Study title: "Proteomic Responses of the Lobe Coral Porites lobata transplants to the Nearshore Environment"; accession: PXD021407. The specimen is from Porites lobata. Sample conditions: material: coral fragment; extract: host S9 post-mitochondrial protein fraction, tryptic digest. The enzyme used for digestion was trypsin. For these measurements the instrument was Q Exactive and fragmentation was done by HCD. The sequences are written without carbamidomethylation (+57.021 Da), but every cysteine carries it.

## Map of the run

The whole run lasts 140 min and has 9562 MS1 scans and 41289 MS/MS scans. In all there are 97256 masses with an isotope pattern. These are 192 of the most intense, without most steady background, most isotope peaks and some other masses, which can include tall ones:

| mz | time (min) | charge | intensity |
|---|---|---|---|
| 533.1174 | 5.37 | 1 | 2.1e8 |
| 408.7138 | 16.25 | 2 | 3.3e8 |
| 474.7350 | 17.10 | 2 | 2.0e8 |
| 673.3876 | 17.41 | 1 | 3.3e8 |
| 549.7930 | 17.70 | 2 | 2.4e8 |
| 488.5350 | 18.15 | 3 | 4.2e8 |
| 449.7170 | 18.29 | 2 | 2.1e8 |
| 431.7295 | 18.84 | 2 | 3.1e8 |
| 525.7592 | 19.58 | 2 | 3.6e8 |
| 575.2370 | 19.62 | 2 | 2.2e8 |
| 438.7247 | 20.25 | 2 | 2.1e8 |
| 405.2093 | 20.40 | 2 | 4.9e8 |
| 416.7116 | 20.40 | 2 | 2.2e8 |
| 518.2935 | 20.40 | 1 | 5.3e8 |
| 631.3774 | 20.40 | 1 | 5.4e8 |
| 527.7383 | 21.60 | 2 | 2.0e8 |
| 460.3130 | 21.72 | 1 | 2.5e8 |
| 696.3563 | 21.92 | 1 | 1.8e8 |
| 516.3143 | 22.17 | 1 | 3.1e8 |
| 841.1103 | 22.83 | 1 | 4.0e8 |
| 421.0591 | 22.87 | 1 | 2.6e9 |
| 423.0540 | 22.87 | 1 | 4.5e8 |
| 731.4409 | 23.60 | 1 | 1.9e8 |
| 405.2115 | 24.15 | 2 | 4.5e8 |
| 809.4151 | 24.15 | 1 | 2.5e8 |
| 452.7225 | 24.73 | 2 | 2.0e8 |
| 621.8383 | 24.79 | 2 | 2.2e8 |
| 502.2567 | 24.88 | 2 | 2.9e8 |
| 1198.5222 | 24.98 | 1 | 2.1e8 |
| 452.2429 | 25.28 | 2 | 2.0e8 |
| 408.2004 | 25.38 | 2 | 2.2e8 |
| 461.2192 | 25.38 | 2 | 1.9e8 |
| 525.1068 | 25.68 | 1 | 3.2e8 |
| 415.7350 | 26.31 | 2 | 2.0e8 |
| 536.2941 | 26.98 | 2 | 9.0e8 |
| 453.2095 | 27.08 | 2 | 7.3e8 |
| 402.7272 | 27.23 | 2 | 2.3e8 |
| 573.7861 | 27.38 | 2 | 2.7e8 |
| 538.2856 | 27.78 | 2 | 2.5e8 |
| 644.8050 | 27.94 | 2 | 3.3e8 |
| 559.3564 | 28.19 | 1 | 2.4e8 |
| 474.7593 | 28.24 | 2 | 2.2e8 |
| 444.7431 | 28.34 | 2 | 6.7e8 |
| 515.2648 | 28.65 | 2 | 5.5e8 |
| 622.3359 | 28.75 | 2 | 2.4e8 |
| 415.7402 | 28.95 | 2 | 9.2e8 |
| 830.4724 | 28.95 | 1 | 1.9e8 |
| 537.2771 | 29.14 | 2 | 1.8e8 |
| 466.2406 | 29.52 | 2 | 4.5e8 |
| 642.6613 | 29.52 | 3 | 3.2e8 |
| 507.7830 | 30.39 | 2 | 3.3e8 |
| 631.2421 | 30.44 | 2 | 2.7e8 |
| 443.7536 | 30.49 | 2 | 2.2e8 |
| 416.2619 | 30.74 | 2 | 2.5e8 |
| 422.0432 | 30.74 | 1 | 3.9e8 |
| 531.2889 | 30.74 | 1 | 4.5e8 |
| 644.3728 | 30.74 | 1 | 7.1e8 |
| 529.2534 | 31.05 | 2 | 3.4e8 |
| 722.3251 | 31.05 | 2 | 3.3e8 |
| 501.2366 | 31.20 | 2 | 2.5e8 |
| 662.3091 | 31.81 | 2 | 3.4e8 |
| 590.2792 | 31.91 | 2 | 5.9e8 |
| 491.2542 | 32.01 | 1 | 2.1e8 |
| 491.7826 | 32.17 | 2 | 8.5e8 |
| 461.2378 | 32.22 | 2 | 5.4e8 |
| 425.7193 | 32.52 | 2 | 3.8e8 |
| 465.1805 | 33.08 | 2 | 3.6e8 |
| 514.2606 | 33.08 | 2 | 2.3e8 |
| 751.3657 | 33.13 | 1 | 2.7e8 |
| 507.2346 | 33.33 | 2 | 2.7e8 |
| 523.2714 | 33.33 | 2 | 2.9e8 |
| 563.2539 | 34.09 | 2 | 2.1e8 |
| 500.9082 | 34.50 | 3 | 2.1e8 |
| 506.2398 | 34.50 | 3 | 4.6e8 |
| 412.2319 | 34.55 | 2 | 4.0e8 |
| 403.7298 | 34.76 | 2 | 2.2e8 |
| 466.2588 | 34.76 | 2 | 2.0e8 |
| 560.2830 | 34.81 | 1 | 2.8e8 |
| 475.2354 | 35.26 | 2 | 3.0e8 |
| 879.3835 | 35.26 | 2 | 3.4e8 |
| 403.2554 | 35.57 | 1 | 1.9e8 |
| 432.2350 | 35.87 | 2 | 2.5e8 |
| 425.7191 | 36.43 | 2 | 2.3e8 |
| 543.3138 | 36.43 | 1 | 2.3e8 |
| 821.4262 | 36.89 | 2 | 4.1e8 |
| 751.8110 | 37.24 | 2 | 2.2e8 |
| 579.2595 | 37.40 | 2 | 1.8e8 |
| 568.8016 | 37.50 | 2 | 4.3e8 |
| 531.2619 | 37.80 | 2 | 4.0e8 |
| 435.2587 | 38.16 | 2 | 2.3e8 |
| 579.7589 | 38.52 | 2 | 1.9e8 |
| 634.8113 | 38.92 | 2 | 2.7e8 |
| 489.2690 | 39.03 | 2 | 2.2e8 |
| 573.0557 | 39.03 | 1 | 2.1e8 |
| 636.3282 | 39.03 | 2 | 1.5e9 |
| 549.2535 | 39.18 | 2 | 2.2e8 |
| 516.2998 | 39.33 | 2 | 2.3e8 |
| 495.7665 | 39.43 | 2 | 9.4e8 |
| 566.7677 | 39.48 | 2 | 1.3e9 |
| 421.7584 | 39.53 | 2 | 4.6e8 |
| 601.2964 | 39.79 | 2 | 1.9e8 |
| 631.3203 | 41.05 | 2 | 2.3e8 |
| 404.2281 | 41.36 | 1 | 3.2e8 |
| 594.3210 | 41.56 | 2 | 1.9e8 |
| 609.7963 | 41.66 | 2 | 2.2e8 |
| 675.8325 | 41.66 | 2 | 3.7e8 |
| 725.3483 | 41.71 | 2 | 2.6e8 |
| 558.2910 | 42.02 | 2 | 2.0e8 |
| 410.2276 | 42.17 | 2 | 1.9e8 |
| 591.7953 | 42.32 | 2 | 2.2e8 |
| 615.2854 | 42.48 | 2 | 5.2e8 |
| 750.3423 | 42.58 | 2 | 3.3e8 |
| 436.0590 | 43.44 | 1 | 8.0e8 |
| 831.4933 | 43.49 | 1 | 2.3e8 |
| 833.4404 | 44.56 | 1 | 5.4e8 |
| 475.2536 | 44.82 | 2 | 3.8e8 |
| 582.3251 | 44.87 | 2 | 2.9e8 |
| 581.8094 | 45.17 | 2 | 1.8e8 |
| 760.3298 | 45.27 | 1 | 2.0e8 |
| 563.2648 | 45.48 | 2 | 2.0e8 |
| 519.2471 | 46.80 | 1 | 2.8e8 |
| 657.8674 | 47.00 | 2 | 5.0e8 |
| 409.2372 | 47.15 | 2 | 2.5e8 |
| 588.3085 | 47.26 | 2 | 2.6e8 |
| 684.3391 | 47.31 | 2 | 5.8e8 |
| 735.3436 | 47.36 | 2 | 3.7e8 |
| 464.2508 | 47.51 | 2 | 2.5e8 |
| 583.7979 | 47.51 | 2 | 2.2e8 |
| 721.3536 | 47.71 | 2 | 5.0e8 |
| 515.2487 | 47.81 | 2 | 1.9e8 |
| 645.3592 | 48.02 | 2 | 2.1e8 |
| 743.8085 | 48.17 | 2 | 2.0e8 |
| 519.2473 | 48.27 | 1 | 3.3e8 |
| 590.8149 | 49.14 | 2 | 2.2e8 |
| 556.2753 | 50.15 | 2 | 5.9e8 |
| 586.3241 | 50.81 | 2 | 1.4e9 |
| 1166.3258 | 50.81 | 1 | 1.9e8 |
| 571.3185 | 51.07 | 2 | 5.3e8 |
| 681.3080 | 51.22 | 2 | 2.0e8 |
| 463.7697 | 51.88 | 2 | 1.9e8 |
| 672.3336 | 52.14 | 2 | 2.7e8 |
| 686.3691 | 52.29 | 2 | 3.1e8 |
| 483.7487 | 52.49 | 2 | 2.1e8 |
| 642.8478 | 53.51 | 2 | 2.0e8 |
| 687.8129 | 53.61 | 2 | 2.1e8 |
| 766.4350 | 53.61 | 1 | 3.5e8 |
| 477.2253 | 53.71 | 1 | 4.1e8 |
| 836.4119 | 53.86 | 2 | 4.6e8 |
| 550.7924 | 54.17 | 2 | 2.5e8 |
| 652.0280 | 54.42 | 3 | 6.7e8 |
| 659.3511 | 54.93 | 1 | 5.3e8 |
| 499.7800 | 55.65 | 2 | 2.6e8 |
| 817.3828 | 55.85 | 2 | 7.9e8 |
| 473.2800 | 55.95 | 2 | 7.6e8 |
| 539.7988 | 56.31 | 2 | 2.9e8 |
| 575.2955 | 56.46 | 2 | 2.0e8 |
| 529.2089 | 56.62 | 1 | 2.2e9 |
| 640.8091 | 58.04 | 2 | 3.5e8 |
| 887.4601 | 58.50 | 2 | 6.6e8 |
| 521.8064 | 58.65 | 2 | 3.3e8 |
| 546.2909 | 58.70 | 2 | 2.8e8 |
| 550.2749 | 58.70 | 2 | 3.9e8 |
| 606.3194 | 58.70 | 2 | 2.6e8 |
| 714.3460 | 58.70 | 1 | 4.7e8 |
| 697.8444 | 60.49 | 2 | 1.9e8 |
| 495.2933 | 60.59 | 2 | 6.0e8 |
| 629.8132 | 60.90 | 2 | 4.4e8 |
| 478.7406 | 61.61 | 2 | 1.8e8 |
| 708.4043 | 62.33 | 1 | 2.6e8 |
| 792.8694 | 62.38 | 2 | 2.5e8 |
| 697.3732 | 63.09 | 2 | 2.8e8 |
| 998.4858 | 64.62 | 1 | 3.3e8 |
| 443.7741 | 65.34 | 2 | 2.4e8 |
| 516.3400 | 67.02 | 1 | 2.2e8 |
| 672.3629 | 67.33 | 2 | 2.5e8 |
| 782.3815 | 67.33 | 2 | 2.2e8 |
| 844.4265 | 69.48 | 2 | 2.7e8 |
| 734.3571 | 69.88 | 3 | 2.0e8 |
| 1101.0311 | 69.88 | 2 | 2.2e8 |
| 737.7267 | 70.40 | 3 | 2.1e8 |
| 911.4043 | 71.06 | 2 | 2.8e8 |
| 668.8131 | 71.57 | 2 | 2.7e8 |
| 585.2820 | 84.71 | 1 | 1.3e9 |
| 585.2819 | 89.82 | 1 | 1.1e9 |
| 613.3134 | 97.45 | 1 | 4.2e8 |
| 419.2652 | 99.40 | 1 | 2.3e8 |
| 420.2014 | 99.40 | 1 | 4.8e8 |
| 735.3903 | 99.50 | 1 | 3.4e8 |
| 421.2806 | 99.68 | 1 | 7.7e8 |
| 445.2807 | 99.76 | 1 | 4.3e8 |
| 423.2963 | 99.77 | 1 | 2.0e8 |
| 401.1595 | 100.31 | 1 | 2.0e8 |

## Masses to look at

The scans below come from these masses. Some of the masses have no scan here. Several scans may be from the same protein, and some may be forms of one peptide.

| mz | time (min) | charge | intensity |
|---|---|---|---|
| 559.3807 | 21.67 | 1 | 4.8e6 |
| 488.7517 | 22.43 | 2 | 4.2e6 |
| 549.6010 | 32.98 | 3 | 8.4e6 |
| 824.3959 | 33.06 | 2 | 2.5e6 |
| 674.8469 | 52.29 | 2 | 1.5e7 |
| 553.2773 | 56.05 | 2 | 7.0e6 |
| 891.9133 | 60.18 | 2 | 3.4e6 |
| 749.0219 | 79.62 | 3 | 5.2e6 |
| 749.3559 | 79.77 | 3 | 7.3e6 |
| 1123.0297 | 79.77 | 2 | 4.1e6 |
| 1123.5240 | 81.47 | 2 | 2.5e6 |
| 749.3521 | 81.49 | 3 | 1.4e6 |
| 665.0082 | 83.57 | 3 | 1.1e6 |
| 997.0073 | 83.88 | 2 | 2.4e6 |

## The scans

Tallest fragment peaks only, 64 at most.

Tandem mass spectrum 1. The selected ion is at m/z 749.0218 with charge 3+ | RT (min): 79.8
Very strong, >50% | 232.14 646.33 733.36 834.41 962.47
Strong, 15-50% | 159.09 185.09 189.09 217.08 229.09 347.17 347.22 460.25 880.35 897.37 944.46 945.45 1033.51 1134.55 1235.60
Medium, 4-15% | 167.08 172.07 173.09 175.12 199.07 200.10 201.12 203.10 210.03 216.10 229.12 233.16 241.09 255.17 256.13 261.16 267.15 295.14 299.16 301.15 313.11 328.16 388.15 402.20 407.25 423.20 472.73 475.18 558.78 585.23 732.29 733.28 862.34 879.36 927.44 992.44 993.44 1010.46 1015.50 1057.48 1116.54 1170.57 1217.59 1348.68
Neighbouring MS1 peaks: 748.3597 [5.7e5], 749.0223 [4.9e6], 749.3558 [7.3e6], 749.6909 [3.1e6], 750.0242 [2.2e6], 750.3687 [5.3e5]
Annotated peaks: 175.12 = y(1) +R, 232.14 = y(2) +G, 347.17 = y(3) +D, 460.25 = y(4) +L, 646.33 = y(5) +W, 733.36 = y(6) +S, 834.41 = y(7) +T, 962.47 = y(8) +Q, 1033.51 = y(9) +A, 1134.55 = y(10) +T, 1235.60 = y(11) +T, 1348.68 = y(12) +I, 217.08 = b(2) +DT, 388.15 = b(4) +NG, 475.18 = b(5) +S, 897.37 = b(8) +QFF, 1010.46 = b(9) +I, 944.46 = y(8)-H2O, 945.45 = y(8)-NH3, 472.73 = y(8)-H2O++, 1015.50 = y(9)-H2O, 1116.54 = y(10)-H2O, 558.78 = y(10)-H2O++, 1217.59 = y(11)-H2O, 199.07 = b(2)-H2O, 313.11 = b(3)-H2O, 585.23 = b(6)-H2O, 732.29 = b(7)-H2O, 733.28 = b(7)-NH3, 879.36 = b(8)-H2O, 880.35 = b(8)-NH3, 992.44 = b(9)-H2O, 993.44 = b(9)-NH3, 189.09 = a(2), 172.07 = internal NG, 173.09 = internal TA, 185.09 = internal TT-H2O, 200.10 = internal AQ, 201.12 = internal LD-CO, 203.10 = internal TT, 216.10 = internal TN, 229.12 = internal LD, 233.16 = internal FI-CO, 261.16 = internal FI, 267.15 = internal FF-CO, 295.14 = internal FF, 301.15 = internal TAQ, 402.20 = internal TTAQ, 423.20 = internal QFF, 159.09 = Imm-W
Candidate sequences:
  DTNGSQFFITTAQTSWLDGR, 99%
Protein: peptidylprolyl isomerase (PLOB_00037166, A0ABN8S6R6)

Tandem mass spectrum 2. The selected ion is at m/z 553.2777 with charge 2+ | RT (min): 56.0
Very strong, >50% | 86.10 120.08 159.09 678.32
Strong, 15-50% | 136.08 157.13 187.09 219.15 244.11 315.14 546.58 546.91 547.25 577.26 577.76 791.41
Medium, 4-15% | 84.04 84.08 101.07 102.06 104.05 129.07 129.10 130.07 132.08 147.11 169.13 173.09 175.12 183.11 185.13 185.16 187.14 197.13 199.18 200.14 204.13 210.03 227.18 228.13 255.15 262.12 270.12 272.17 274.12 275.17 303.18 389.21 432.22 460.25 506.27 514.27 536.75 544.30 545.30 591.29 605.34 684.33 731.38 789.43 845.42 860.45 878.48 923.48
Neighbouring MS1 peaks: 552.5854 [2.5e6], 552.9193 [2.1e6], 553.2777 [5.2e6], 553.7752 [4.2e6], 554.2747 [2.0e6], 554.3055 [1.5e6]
Annotated peaks: 147.11 = y(1) +K, 204.13 = y(2) +G, 275.17 = y(3) +A, 389.21 = y(4) +N, 460.25 = y(5) +A, 591.29 = y(6) +M, 678.32 = y(7) +S, 791.41 = y(8) +L, 129.07 = b(2) +AG, 315.14 = b(3) +W, 129.10 = y(1)-H2O, 101.07 = a(2), 244.11 = internal GW, 84.08 = Imm-K-NH3, 86.10 = Imm-L/I, 104.05 = Imm-M, 159.09 = Imm-W
Candidate sequences:
  AGWLSMANAGK, 99%
Protein: peptidylprolyl isomerase (PLOB_00037166, A0ABN8S6R6)

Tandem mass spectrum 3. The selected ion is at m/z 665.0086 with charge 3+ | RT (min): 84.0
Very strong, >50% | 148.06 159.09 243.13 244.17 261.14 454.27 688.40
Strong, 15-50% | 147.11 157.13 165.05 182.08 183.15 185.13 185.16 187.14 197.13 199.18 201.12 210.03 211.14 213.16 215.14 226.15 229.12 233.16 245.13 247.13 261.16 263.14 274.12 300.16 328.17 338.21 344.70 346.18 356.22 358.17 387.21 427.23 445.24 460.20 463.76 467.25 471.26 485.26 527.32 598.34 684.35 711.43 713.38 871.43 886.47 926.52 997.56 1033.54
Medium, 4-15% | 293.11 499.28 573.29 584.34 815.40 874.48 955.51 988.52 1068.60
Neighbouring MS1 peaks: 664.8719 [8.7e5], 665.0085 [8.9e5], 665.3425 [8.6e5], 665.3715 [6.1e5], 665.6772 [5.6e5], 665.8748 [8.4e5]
Annotated peaks: 147.11 = y(1) +K, 244.17 = y(2) +P, 688.40 = y(6), 344.70 = y(6)++, 874.48 = y(7) +W, 988.52 = y(8) +N, 215.14 = b(2) +IT, 573.29 = b(6), 226.15 = y(2)-H2O, 197.13 = b(2)-H2O, 187.14 = a(2), 328.17 = internal PFT-H2O, 346.18 = internal PFT, 445.24 = internal PFTV, 159.09 = Imm-W
Candidate sequences:
  ITDSGVVEGFNWPFTVPK, 90%
Protein: peptidylprolyl isomerase (PLOB_00037166, A0ABN8S6R6)

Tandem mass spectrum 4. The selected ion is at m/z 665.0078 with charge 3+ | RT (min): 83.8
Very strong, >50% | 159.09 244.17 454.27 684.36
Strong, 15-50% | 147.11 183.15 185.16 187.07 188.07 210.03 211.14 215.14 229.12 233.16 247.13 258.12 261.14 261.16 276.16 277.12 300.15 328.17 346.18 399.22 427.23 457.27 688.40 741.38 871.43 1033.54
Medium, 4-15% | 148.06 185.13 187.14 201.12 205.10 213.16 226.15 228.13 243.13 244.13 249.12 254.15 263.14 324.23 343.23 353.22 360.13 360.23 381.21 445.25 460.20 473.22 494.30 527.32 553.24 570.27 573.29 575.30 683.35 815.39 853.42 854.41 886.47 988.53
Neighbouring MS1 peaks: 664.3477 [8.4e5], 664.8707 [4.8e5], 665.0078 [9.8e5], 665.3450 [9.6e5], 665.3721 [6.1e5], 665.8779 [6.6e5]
Same precursor as scan 3 and at about the same time. Recurring here: that scan's b(2), b(6), y(1), y(2), y(6) and y(8).
Annotated peaks: 147.11 = y(1) +K, 244.17 = y(2) +P, 343.23 = y(3) +V, 688.40 = y(6) +PFT, 988.53 = y(8) +NW, 215.14 = b(2) +IT, 573.29 = b(6), 226.15 = y(2)-H2O, 187.14 = a(2), 159.09 = Imm-W
Candidate sequences:
  ITDSGVVEGFNWPFTVPK, 90%
Protein: peptidylprolyl isomerase (PLOB_00037166, A0ABN8S6R6)

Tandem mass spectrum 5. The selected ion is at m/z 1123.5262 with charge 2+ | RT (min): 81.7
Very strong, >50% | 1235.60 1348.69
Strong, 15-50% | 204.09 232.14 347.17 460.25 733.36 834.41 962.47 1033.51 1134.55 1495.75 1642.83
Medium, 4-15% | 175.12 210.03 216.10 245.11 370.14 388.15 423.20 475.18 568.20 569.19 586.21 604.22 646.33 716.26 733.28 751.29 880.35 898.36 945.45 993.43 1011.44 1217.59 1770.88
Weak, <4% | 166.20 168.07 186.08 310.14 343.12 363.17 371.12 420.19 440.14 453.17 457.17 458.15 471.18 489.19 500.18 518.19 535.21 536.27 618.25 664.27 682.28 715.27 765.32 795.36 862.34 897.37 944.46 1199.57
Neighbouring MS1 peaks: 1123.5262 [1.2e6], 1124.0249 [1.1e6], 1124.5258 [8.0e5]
Against scan 1, this peptide measures about 0.99 Da heavier. Shared peaks include scan 1's y(5), y(6), y(7), y(8), y(9), y(10), y(11) and y(12). Moved by the same mass: that scan's b(8) to 898.36, b(9) to 1011.44.
Annotated peaks: 175.12 = y(1) +R, 232.14 = y(2) +G, 347.17 = y(3) +D, 460.25 = y(4) +L, 646.33 = y(5) +W, 733.36 = y(6) +S, 834.41 = y(7) +T, 962.47 = y(8) +Q, 1033.51 = y(9) +A, 1134.55 = y(10) +T, 1235.60 = y(11) +T, 1348.69 = y(12) +I, 1495.75 = y(13) +F, 1642.83 = y(14) +F, 388.15 = b(4), 475.18 = b(5) +S, 604.22 = b(6) +Q(+0.98), 751.29 = b(7) +F, 898.36 = b(8) +F, 1011.44 = b(9) +I, 944.46 = y(8)-H2O, 945.45 = y(8)-NH3, 1217.59 = y(11)-H2O, 370.14 = b(4)-H2O, 371.12 = b(4)-NH3, 457.17 = b(5)-H2O, 458.15 = b(5)-NH3, 586.21 = b(6)-H2O, 733.28 = b(7)-H2O, 880.35 = b(8)-H2O, 993.43 = b(9)-H2O, 216.10 = internal TN
Candidate sequences:
  DTNGSQ(+0.98)FFITTAQTSWLDGR, 95%
Protein: peptidylprolyl isomerase (PLOB_00037166, A0ABN8S6R6)

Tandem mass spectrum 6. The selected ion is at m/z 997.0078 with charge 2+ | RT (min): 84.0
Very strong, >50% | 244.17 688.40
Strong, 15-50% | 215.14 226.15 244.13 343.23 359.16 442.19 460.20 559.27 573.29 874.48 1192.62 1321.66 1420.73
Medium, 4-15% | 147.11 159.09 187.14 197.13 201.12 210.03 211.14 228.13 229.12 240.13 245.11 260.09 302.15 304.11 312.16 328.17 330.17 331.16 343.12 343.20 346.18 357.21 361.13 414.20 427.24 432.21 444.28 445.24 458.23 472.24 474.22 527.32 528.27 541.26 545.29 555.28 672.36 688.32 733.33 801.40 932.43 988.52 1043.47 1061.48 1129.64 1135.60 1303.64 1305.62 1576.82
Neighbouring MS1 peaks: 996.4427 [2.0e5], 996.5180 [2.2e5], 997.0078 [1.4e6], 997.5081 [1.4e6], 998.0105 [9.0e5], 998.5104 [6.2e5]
The same neutral mass as scan 4, in a different charge state and at about the same time. Recurring here: that scan's b(2), b(6), y(1), y(2), y(3), y(6) and y(8).
Annotated peaks: 147.11 = y(1) +K, 244.17 = y(2) +P, 343.23 = y(3) +V, 444.28 = y(4) +T, 688.40 = y(6) +PF, 874.48 = y(7) +W, 988.52 = y(8) +N, 1135.60 = y(9) +F, 1192.62 = y(10) +G, 1321.66 = y(11) +E, 1420.73 = y(12) +V, 1576.82 = y(14) +GV, 215.14 = b(2) +IT, 330.17 = b(3) +D, 474.22 = b(5) +SG, 573.29 = b(6) +V, 672.36 = b(7) +V, 801.40 = b(8) +E, 1305.62 = b(12), 226.15 = y(2)-H2O, 1303.64 = y(11)-H2O, 197.13 = b(2)-H2O, 312.16 = b(3)-H2O, 555.28 = b(6)-H2O, 187.14 = a(2), 545.29 = a(6), 201.12 = internal TV, 229.12 = internal VE, 244.13 = internal SGV, 260.09 = internal DSG, 304.11 = internal TDS, 328.17 = internal PFT-H2O, 343.20 = internal SGVV, 346.18 = internal PFT, 359.16 = internal DSGV, 361.13 = internal TDSG, 445.24 = internal PFTV, 159.09 = Imm-W
Candidate sequences:
  ITDSGVVEGFNWPFTVPK, 99%
Protein: peptidylprolyl isomerase (PLOB_00037166, A0ABN8S6R6)

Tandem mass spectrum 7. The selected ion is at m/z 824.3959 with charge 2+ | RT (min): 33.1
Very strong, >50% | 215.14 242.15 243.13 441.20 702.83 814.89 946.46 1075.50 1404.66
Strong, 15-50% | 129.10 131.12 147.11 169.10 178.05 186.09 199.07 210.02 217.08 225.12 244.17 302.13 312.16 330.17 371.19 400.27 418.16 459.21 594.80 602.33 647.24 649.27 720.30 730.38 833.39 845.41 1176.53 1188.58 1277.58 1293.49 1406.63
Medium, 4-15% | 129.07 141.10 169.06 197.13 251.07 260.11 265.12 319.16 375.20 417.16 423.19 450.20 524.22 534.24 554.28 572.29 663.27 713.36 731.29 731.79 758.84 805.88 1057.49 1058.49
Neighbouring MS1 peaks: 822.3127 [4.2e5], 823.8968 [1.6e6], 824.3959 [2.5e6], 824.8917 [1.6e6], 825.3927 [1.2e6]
Annotated peaks: 147.11 = y(1) +K, 244.17 = y(2) +P, 400.27 = y(3) +R, 602.33 = y(5) +SD, 730.38 = y(6) +Q, 845.41 = y(7) +D, 946.46 = y(8) +T, 1075.50 = y(9) +E, 1188.58 = y(10) +L, 594.80 = y(10)++, 1404.66 = y(12) +SE, 702.83 = y(12)++, 243.13 = b(2) +EI, 330.17 = b(3) +S, 459.21 = b(4) +E, 572.29 = b(5) +L, 129.10 = y(1)-H2O, 713.36 = y(6)-NH3, 1057.49 = y(9)-H2O, 225.12 = b(2)-H2O, 312.16 = b(3)-H2O, 441.20 = b(4)-H2O, 554.28 = b(5)-H2O, 215.14 = a(2), 814.89 = prec-H2O++, 199.07 = internal SE-H2O, 217.08 = internal SE, 1058.49 = y(9)-H2O iso1
Candidate sequences:
  EISELETDQSDRPK via the M+1 peak, 99%
Protein: peptidylprolyl isomerase (PLOB_00037166, A0ABN8S6R6)

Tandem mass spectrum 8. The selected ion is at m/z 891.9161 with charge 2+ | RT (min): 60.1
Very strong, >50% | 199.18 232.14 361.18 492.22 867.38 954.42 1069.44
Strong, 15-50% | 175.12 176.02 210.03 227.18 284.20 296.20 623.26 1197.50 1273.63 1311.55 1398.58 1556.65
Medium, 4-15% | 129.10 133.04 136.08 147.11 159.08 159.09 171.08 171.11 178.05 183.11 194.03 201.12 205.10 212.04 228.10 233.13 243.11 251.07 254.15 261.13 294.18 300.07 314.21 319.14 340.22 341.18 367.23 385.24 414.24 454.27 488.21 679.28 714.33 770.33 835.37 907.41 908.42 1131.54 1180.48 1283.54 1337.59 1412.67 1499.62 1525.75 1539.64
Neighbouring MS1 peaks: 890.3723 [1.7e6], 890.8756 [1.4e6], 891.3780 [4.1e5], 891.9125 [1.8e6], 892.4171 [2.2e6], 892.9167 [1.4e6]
Annotated peaks: 175.12 = y(1) +R, 232.14 = y(2) +G, 361.18 = y(3) +E, 492.22 = y(4) +M, 623.26 = y(5) +M, 770.33 = y(6) +F, 867.38 = y(7) +P, 954.42 = y(8) +S, 1069.44 = y(9) +D, 1197.50 = y(10) +Q, 1311.55 = y(11) +N, 1398.58 = y(12) +S, 1499.62 = y(13) +T, 1556.65 = y(14) +G, 835.37 = y(15)++ +L, 227.18 = b(2) +IL, 284.20 = b(3) +G, 385.24 = b(4) +T, 1180.48 = y(10)-NH3, 367.23 = b(4)-H2O, 454.27 = b(5)-H2O, 199.18 = a(2), 159.08 = internal GT, 171.11 = internal LG, 243.11 = internal NQ
Candidate sequences:
  ILGTSNQDSPFMMEGR, 99%
Protein: Superoxide dismutase (PLOB_00022242, A0ABN8NMS2)

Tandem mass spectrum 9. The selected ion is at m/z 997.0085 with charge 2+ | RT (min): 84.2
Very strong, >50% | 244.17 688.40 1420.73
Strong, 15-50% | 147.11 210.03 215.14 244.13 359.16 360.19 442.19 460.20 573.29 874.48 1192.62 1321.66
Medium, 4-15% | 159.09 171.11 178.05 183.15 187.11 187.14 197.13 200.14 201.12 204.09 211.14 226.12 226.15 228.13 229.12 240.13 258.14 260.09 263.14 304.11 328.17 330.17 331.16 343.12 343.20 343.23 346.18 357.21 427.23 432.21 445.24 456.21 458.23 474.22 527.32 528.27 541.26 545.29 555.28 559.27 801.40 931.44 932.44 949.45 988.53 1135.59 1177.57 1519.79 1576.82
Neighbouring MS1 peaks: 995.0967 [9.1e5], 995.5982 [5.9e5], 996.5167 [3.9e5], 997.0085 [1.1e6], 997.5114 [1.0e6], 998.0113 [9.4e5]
The same neutral mass as scan 4, at another charge and at about the same time. Recurring here: that scan's b(2), b(6), y(1), y(2), y(3), y(6) and y(8).
Annotated peaks: 147.11 = y(1) +K, 244.17 = y(2) +P, 343.23 = y(3) +V, 688.40 = y(6) +PFT, 874.48 = y(7) +W, 988.53 = y(8) +N, 1135.59 = y(9) +F, 1192.62 = y(10) +G, 1321.66 = y(11) +E, 1420.73 = y(12) +V, 1519.79 = y(13) +V, 1576.82 = y(14) +G, 215.14 = b(2) +IT, 330.17 = b(3) +D, 474.22 = b(5) +SG, 573.29 = b(6) +V, 801.40 = b(8) +VE, 226.15 = y(2)-H2O, 197.13 = b(2)-H2O, 456.21 = b(5)-H2O, 555.28 = b(6)-H2O, 187.14 = a(2), 545.29 = a(6), 201.12 = internal TV, 226.12 = internal SGV-H2O, 229.12 = internal VE, 244.13 = internal SGV, 260.09 = internal DSG, 304.11 = internal TDS, 328.17 = internal PFT-H2O, 343.20 = internal SGVV, 346.18 = internal PFT, 359.16 = internal DSGV, 445.24 = internal PFTV, 159.09 = Imm-W
Candidate sequences:
  ITDSGVVEGFNWPFTVPK, 99%
Protein: peptidylprolyl isomerase (PLOB_00037166, A0ABN8S6R6)

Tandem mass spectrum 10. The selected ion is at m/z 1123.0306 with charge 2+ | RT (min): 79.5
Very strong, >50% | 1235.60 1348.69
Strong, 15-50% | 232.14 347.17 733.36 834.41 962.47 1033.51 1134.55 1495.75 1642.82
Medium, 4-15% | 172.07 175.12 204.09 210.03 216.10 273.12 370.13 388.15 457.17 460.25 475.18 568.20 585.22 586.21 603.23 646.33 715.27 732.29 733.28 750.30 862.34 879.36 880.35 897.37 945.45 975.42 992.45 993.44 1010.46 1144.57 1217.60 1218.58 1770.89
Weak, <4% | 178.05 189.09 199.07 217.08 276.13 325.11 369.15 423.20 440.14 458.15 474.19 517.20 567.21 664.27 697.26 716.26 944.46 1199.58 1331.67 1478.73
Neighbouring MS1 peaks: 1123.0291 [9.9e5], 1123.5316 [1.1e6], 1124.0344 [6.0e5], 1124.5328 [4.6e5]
Same neutral mass as scan 1, in a different charge state and at about the same time. Recurring here: scan 1's y(5), y(6), y(7), y(8), y(9), y(10), y(11) and y(12).
Annotated peaks: 175.12 = y(1) +R, 232.14 = y(2) +G, 347.17 = y(3) +D, 460.25 = y(4) +L, 646.33 = y(5) +W, 733.36 = y(6) +S, 834.41 = y(7) +T, 962.47 = y(8) +Q, 1033.51 = y(9) +A, 1134.55 = y(10) +T, 1235.60 = y(11) +T, 1348.69 = y(12) +I, 1495.75 = y(13) +F, 1642.82 = y(14) +F, 1770.89 = y(15) +Q, 217.08 = b(2) +DT, 388.15 = b(4) +NG, 475.18 = b(5) +S, 603.23 = b(6) +Q, 750.30 = b(7) +F, 897.37 = b(8) +F, 1010.46 = b(9) +I, 944.46 = y(8)-H2O, 945.45 = y(8)-NH3, 1217.60 = y(11)-H2O, 1218.58 = y(11)-NH3, 1478.73 = y(13)-NH3, 199.07 = b(2)-H2O, 370.13 = b(4)-H2O, 457.17 = b(5)-H2O, 458.15 = b(5)-NH3, 585.22 = b(6)-H2O, 586.21 = b(6)-NH3, 732.29 = b(7)-H2O, 733.28 = b(7)-NH3, 879.36 = b(8)-H2O, 880.35 = b(8)-NH3, 992.45 = b(9)-H2O, 993.44 = b(9)-NH3, 189.09 = a(2), 172.07 = internal NG, 216.10 = internal TN, 273.12 = internal TNG, 276.13 = internal QF, 423.20 = internal QFF
Candidate sequences:
  DTNGSQFFITTAQTSWLDGR, 99%
Protein: peptidylprolyl isomerase (PLOB_00037166, A0ABN8S6R6)

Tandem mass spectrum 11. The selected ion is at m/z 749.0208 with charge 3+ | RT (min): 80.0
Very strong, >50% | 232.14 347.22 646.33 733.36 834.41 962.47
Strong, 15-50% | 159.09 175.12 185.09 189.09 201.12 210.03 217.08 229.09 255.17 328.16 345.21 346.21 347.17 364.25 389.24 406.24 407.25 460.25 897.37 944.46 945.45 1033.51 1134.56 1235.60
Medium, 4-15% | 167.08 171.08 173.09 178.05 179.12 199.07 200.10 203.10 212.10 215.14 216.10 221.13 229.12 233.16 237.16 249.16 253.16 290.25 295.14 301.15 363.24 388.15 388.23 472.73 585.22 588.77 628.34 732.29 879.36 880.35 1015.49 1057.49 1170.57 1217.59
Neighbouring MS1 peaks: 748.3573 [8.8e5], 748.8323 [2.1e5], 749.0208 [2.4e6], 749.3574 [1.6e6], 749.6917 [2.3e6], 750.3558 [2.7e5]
Same precursor as scan 1 and at about the same time. The peaks in common include that scan's y(4), y(5), y(6), y(7), y(8), y(9), y(10) and y(11).
Annotated peaks: 175.12 = y(1) +R, 232.14 = y(2) +G, 347.17 = y(3) +D, 460.25 = y(4) +L, 646.33 = y(5) +W, 733.36 = y(6) +S, 834.41 = y(7) +T, 962.47 = y(8) +Q, 1033.51 = y(9) +A, 1134.56 = y(10) +T, 1235.60 = y(11) +T, 217.08 = b(2) +DT, 388.15 = b(4) +NG, 897.37 = b(8), 944.46 = y(8)-H2O, 945.45 = y(8)-NH3, 472.73 = y(8)-H2O++, 1015.49 = y(9)-H2O, 1217.59 = y(11)-H2O, 199.07 = b(2)-H2O, 585.22 = b(6)-H2O, 732.29 = b(7)-H2O, 879.36 = b(8)-H2O, 880.35 = b(8)-NH3, 189.09 = a(2), 173.09 = internal TA, 185.09 = internal TT-H2O, 200.10 = internal AQ, 201.12 = internal LD-CO, 203.10 = internal TT, 215.14 = internal IT, 216.10 = internal TN, 229.12 = internal LD, 295.14 = internal FF, 301.15 = internal TAQ, 159.09 = Imm-W
Candidate sequences:
  DTNGSQFFITTAQTSWLDGR, 99%
Protein: peptidylprolyl isomerase (PLOB_00037166, A0ABN8S6R6)

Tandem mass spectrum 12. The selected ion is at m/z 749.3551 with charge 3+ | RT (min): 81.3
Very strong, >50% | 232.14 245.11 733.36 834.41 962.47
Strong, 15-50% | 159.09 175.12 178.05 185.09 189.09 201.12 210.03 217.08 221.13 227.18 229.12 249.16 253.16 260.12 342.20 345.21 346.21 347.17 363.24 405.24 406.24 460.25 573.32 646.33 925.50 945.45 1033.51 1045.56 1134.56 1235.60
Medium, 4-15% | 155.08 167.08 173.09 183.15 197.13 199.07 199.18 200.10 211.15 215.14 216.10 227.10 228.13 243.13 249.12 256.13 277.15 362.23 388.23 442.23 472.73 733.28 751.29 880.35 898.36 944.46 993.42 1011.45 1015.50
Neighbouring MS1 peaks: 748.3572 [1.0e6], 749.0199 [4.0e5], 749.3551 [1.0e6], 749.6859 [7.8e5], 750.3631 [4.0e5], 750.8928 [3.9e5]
Same neutral mass as scan 5, in a different charge state and at about the same time. A modification may sit on another residue here, which would move the fragments between the two sites. Recurring here: that scan's y(4), y(5), y(6), y(7), y(8), y(9), y(10) and y(11).
Annotated peaks: 175.12 = y(1) +R, 232.14 = y(2) +G, 347.17 = y(3) +D, 460.25 = y(4) +L, 646.33 = y(5) +W, 733.36 = y(6) +S, 834.41 = y(7) +T, 962.47 = y(8) +Q, 1033.51 = y(9) +A, 1134.56 = y(10) +T, 1235.60 = y(11) +T, 217.08 = b(2) +DT, 751.29 = b(7), 898.36 = b(8) +F, 944.46 = y(8)-H2O, 945.45 = y(8)-NH3, 472.73 = y(8)-H2O++, 199.07 = b(2)-H2O, 733.28 = b(7)-H2O, 880.35 = b(8)-H2O, 993.42 = b(9)-H2O, 189.09 = a(2), 155.08 = internal TA-H2O, 173.09 = internal TA, 197.13 = internal IT-H2O, 200.10 = internal AQ, 201.12 = internal LD-CO, 215.14 = internal IT, 216.10 = internal SQ, 229.12 = internal LD, 159.09 = Imm-W
Candidate sequences:
  DTN(+0.98)GSQFFITTAQTSWLDGR, 80%
  DTNGSQ(+0.98)FFITTAQTSWLDGR, 10%
The site of the modification is ambiguous.
Protein: peptidylprolyl isomerase (PLOB_00037166, A0ABN8S6R6)

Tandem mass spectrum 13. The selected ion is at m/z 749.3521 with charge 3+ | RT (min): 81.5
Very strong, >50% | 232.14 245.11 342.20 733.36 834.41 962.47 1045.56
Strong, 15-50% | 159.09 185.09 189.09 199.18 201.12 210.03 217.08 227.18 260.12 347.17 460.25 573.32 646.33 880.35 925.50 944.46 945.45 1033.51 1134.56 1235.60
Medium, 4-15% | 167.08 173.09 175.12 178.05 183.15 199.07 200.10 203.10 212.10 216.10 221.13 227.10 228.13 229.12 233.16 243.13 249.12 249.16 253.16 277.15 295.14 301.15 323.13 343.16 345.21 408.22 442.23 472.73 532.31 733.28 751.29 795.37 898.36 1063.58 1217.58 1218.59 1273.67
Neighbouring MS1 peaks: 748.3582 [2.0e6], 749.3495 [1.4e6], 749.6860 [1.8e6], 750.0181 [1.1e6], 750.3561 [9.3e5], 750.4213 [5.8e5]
Same neutral mass as scan 5, in a different charge state and at about the same time. A modification may sit on another residue here, which would move the fragments between the two sites. The peaks in common include that scan's y(4), y(5), y(6), y(7), y(8), y(9), y(10) and y(11).
Annotated peaks: 175.12 = y(1) +R, 232.14 = y(2) +G, 347.17 = y(3) +D, 460.25 = y(4) +L, 646.33 = y(5) +W, 733.36 = y(6) +S, 834.41 = y(7) +T, 962.47 = y(8) +Q, 1033.51 = y(9) +A, 1134.56 = y(10) +T, 1235.60 = y(11) +T, 217.08 = b(2) +DT, 751.29 = b(7), 898.36 = b(8) +F, 944.46 = y(8)-H2O, 945.45 = y(8)-NH3, 472.73 = y(8)-H2O++, 1217.58 = y(11)-H2O, 199.07 = b(2)-H2O, 733.28 = b(7)-H2O, 880.35 = b(8)-H2O, 189.09 = a(2), 173.09 = internal TA, 185.09 = internal TT-H2O, 200.10 = internal AQ, 201.12 = internal LD-CO, 203.10 = internal TT, 216.10 = internal SQ, 229.12 = internal LD, 295.14 = internal FF, 301.15 = internal TAQ, 159.09 = Imm-W, 1218.59 = y(11)-H2O iso1
Candidate sequences:
  DTN(+0.98)GSQFFITTAQTSWLDGR, 90%
  DTNGSQ(+0.98)FFITTAQTSWLDGR, 10%
The site of the modification is ambiguous.
Protein: peptidylprolyl isomerase (PLOB_00037166, A0ABN8S6R6)

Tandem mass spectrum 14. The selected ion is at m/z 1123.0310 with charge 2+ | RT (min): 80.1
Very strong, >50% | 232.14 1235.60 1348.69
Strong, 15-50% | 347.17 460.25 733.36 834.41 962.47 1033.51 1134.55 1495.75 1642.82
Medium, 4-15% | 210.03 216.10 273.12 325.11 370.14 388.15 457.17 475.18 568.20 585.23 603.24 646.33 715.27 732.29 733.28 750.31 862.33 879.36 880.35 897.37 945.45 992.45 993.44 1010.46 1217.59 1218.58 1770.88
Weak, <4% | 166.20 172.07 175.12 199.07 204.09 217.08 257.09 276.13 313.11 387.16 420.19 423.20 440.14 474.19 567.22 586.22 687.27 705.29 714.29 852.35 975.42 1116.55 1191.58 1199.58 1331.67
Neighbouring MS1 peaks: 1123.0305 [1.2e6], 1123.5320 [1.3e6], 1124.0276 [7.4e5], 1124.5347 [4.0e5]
Same precursor as scan 10. The peaks in common include scan 10's y(8), y(9), y(10), y(11), y(12), y(13), y(14) and y(15).
Annotated peaks: 175.12 = y(1) +R, 232.14 = y(2) +G, 347.17 = y(3) +D, 460.25 = y(4) +L, 646.33 = y(5) +W, 733.36 = y(6) +S, 834.41 = y(7) +T, 962.47 = y(8) +Q, 1033.51 = y(9) +A, 1134.55 = y(10) +T, 1235.60 = y(11) +T, 1348.69 = y(12) +I, 1495.75 = y(13) +F, 1642.82 = y(14) +F, 1770.88 = y(15) +Q, 217.08 = b(2) +DT, 388.15 = b(4) +NG, 475.18 = b(5) +S, 603.24 = b(6) +Q, 750.31 = b(7) +F, 897.37 = b(8) +F, 1010.46 = b(9) +I, 945.45 = y(8)-NH3, 1116.55 = y(10)-H2O, 1217.59 = y(11)-H2O, 1218.58 = y(11)-NH3, 1331.67 = y(12)-NH3, 199.07 = b(2)-H2O, 313.11 = b(3)-H2O, 370.14 = b(4)-H2O, 457.17 = b(5)-H2O, 585.23 = b(6)-H2O, 586.22 = b(6)-NH3, 732.29 = b(7)-H2O, 733.28 = b(7)-NH3, 879.36 = b(8)-H2O, 880.35 = b(8)-NH3, 992.45 = b(9)-H2O, 993.44 = b(9)-NH3, 172.07 = internal NG, 216.10 = internal TN, 273.12 = internal TNG, 276.13 = internal QF, 387.16 = internal NGSQ, 420.19 = internal GSQF, 423.20 = internal QFF
Candidate sequences:
  DTNGSQFFITTAQTSWLDGR, 99%
Protein: peptidylprolyl isomerase (PLOB_00037166, A0ABN8S6R6)

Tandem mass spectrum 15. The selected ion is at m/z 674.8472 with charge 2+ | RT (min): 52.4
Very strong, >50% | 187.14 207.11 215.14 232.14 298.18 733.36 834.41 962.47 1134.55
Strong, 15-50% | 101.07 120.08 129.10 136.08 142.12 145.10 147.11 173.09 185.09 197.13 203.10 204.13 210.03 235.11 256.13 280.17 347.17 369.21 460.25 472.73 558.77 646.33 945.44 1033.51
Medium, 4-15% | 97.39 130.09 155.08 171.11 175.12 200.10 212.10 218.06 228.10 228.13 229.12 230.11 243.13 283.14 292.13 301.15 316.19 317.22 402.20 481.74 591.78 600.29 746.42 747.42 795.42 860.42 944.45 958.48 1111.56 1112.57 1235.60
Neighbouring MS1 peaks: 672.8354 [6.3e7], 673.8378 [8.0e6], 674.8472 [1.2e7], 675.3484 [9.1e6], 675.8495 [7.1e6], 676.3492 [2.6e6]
Compared with scan 11, the neutral mass is about 896.36 Da lighter. The peaks in common include scan 11's y(4), y(5), y(6), y(7), y(8), y(9), y(10) and y(11).
Annotated peaks: 175.12 = y(1) +R, 232.14 = y(2) +G, 347.17 = y(3) +D, 460.25 = y(4) +L, 646.33 = y(5) +W, 733.36 = y(6) +S, 834.41 = y(7) +T, 962.47 = y(8) +Q, 481.74 = y(8)++, 1033.51 = y(9) +A, 1134.55 = y(10) +T, 1235.60 = y(11) +T, 215.14 = b(2) +IT, 316.19 = b(3) +T, 944.45 = y(8)-H2O, 945.44 = y(8)-NH3, 472.73 = y(8)-H2O++, 558.77 = y(10)-H2O++, 197.13 = b(2)-H2O, 298.18 = b(3)-H2O, 369.21 = b(4)-H2O, 187.14 = a(2), 145.10 = internal TA-CO, 155.08 = internal TA-H2O, 173.09 = internal TA, 185.09 = internal TT-H2O, 200.10 = internal AQ, 203.10 = internal TT, 212.10 = internal QT-H2O, 229.12 = internal LD, 230.11 = internal QT, 283.14 = internal TAQ-H2O, 301.15 = internal TAQ, 402.20 = internal TTAQ, 101.07 = Imm-Q
Candidate sequences:
  ITTAQTSWLDGR, 99%
Protein: peptidylprolyl isomerase (PLOB_00037166, A0ABN8S6R6)

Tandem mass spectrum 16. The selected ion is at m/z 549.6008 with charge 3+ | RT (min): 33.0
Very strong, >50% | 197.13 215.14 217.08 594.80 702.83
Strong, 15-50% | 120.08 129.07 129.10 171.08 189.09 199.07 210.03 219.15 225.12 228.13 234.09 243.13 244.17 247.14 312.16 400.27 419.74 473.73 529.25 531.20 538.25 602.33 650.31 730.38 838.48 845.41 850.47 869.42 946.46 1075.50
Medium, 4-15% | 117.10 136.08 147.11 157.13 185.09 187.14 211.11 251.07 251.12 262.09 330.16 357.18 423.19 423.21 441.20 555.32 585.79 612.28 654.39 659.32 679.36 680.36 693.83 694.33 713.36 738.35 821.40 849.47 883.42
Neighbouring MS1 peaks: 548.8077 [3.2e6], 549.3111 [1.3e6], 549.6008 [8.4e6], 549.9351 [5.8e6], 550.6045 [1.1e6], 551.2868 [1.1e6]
Annotated peaks: 147.11 = y(1) +K, 244.17 = y(2) +P, 400.27 = y(3) +R, 602.33 = y(5) +SD, 730.38 = y(6) +Q, 845.41 = y(7) +D, 423.21 = y(7)++, 946.46 = y(8) +T, 473.73 = y(8)++, 1075.50 = y(9) +E, 538.25 = y(9)++, 594.80 = y(10)++ +L, 659.32 = y(11)++ +E, 702.83 = y(12)++ +S, 243.13 = b(2) +EI, 330.16 = b(3) +S, 129.10 = y(1)-H2O, 713.36 = y(6)-NH3, 357.18 = y(6)-NH3++, 529.25 = y(9)-H2O++, 585.79 = y(10)-H2O++, 650.31 = y(11)-H2O++, 693.83 = y(12)-H2O++, 225.12 = b(2)-H2O, 312.16 = b(3)-H2O, 441.20 = b(4)-H2O, 215.14 = a(2), 189.09 = internal SE-CO, 199.07 = internal SE-H2O, 217.08 = internal SE, 694.33 = y(12)-H2O++ iso1
Candidate sequences:
  EISELETDQSDRPK, 99%
Protein: peptidylprolyl isomerase (PLOB_00037166, A0ABN8S6R6)

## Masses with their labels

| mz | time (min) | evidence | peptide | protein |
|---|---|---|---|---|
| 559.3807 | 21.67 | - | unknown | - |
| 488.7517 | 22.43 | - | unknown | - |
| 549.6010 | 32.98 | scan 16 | EISELETDQSDRPK | peptidylprolyl isomerase (A0ABN8S6R6) |
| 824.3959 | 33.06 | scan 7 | EISELETDQSDRPK via the M+1 peak | peptidylprolyl isomerase (A0ABN8S6R6) |
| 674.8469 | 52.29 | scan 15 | ITTAQTSWLDGR | peptidylprolyl isomerase (A0ABN8S6R6) |
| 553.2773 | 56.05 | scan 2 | AGWLSMANAGK | peptidylprolyl isomerase (A0ABN8S6R6) |
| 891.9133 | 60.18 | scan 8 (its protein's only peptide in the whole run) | ILGTSNQDSPFMMEGR | Superoxide dismutase (A0ABN8NMS2) (rests on one peptide) |
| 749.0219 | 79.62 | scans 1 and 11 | DTNGSQFFITTAQTSWLDGR | peptidylprolyl isomerase (A0ABN8S6R6) |
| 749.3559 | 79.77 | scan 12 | DTN(+0.98)GSQFFITTAQTSWLDGR (site uncertain) | peptidylprolyl isomerase (A0ABN8S6R6) |
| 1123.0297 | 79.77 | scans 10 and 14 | DTNGSQFFITTAQTSWLDGR | peptidylprolyl isomerase (A0ABN8S6R6) |
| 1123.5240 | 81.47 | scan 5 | DTNGSQ(+0.98)FFITTAQTSWLDGR | peptidylprolyl isomerase (A0ABN8S6R6) |
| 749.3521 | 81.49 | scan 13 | DTN(+0.98)GSQFFITTAQTSWLDGR (site uncertain) | peptidylprolyl isomerase (A0ABN8S6R6) |
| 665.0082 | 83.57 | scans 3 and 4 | ITDSGVVEGFNWPFTVPK | peptidylprolyl isomerase (A0ABN8S6R6) |
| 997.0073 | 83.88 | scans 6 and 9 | ITDSGVVEGFNWPFTVPK | peptidylprolyl isomerase (A0ABN8S6R6) |

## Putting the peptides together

- Scans 1, 2, 3, 4, 5, 6, 7, 9, 10, 11, 12, 13, 14, 15 and 16: 5 peptides of peptidylprolyl isomerase (PLOB_00037166, A0ABN8S6R6). These scans cover residues 118-148, 363-376 and 381-398 of its 403 residues.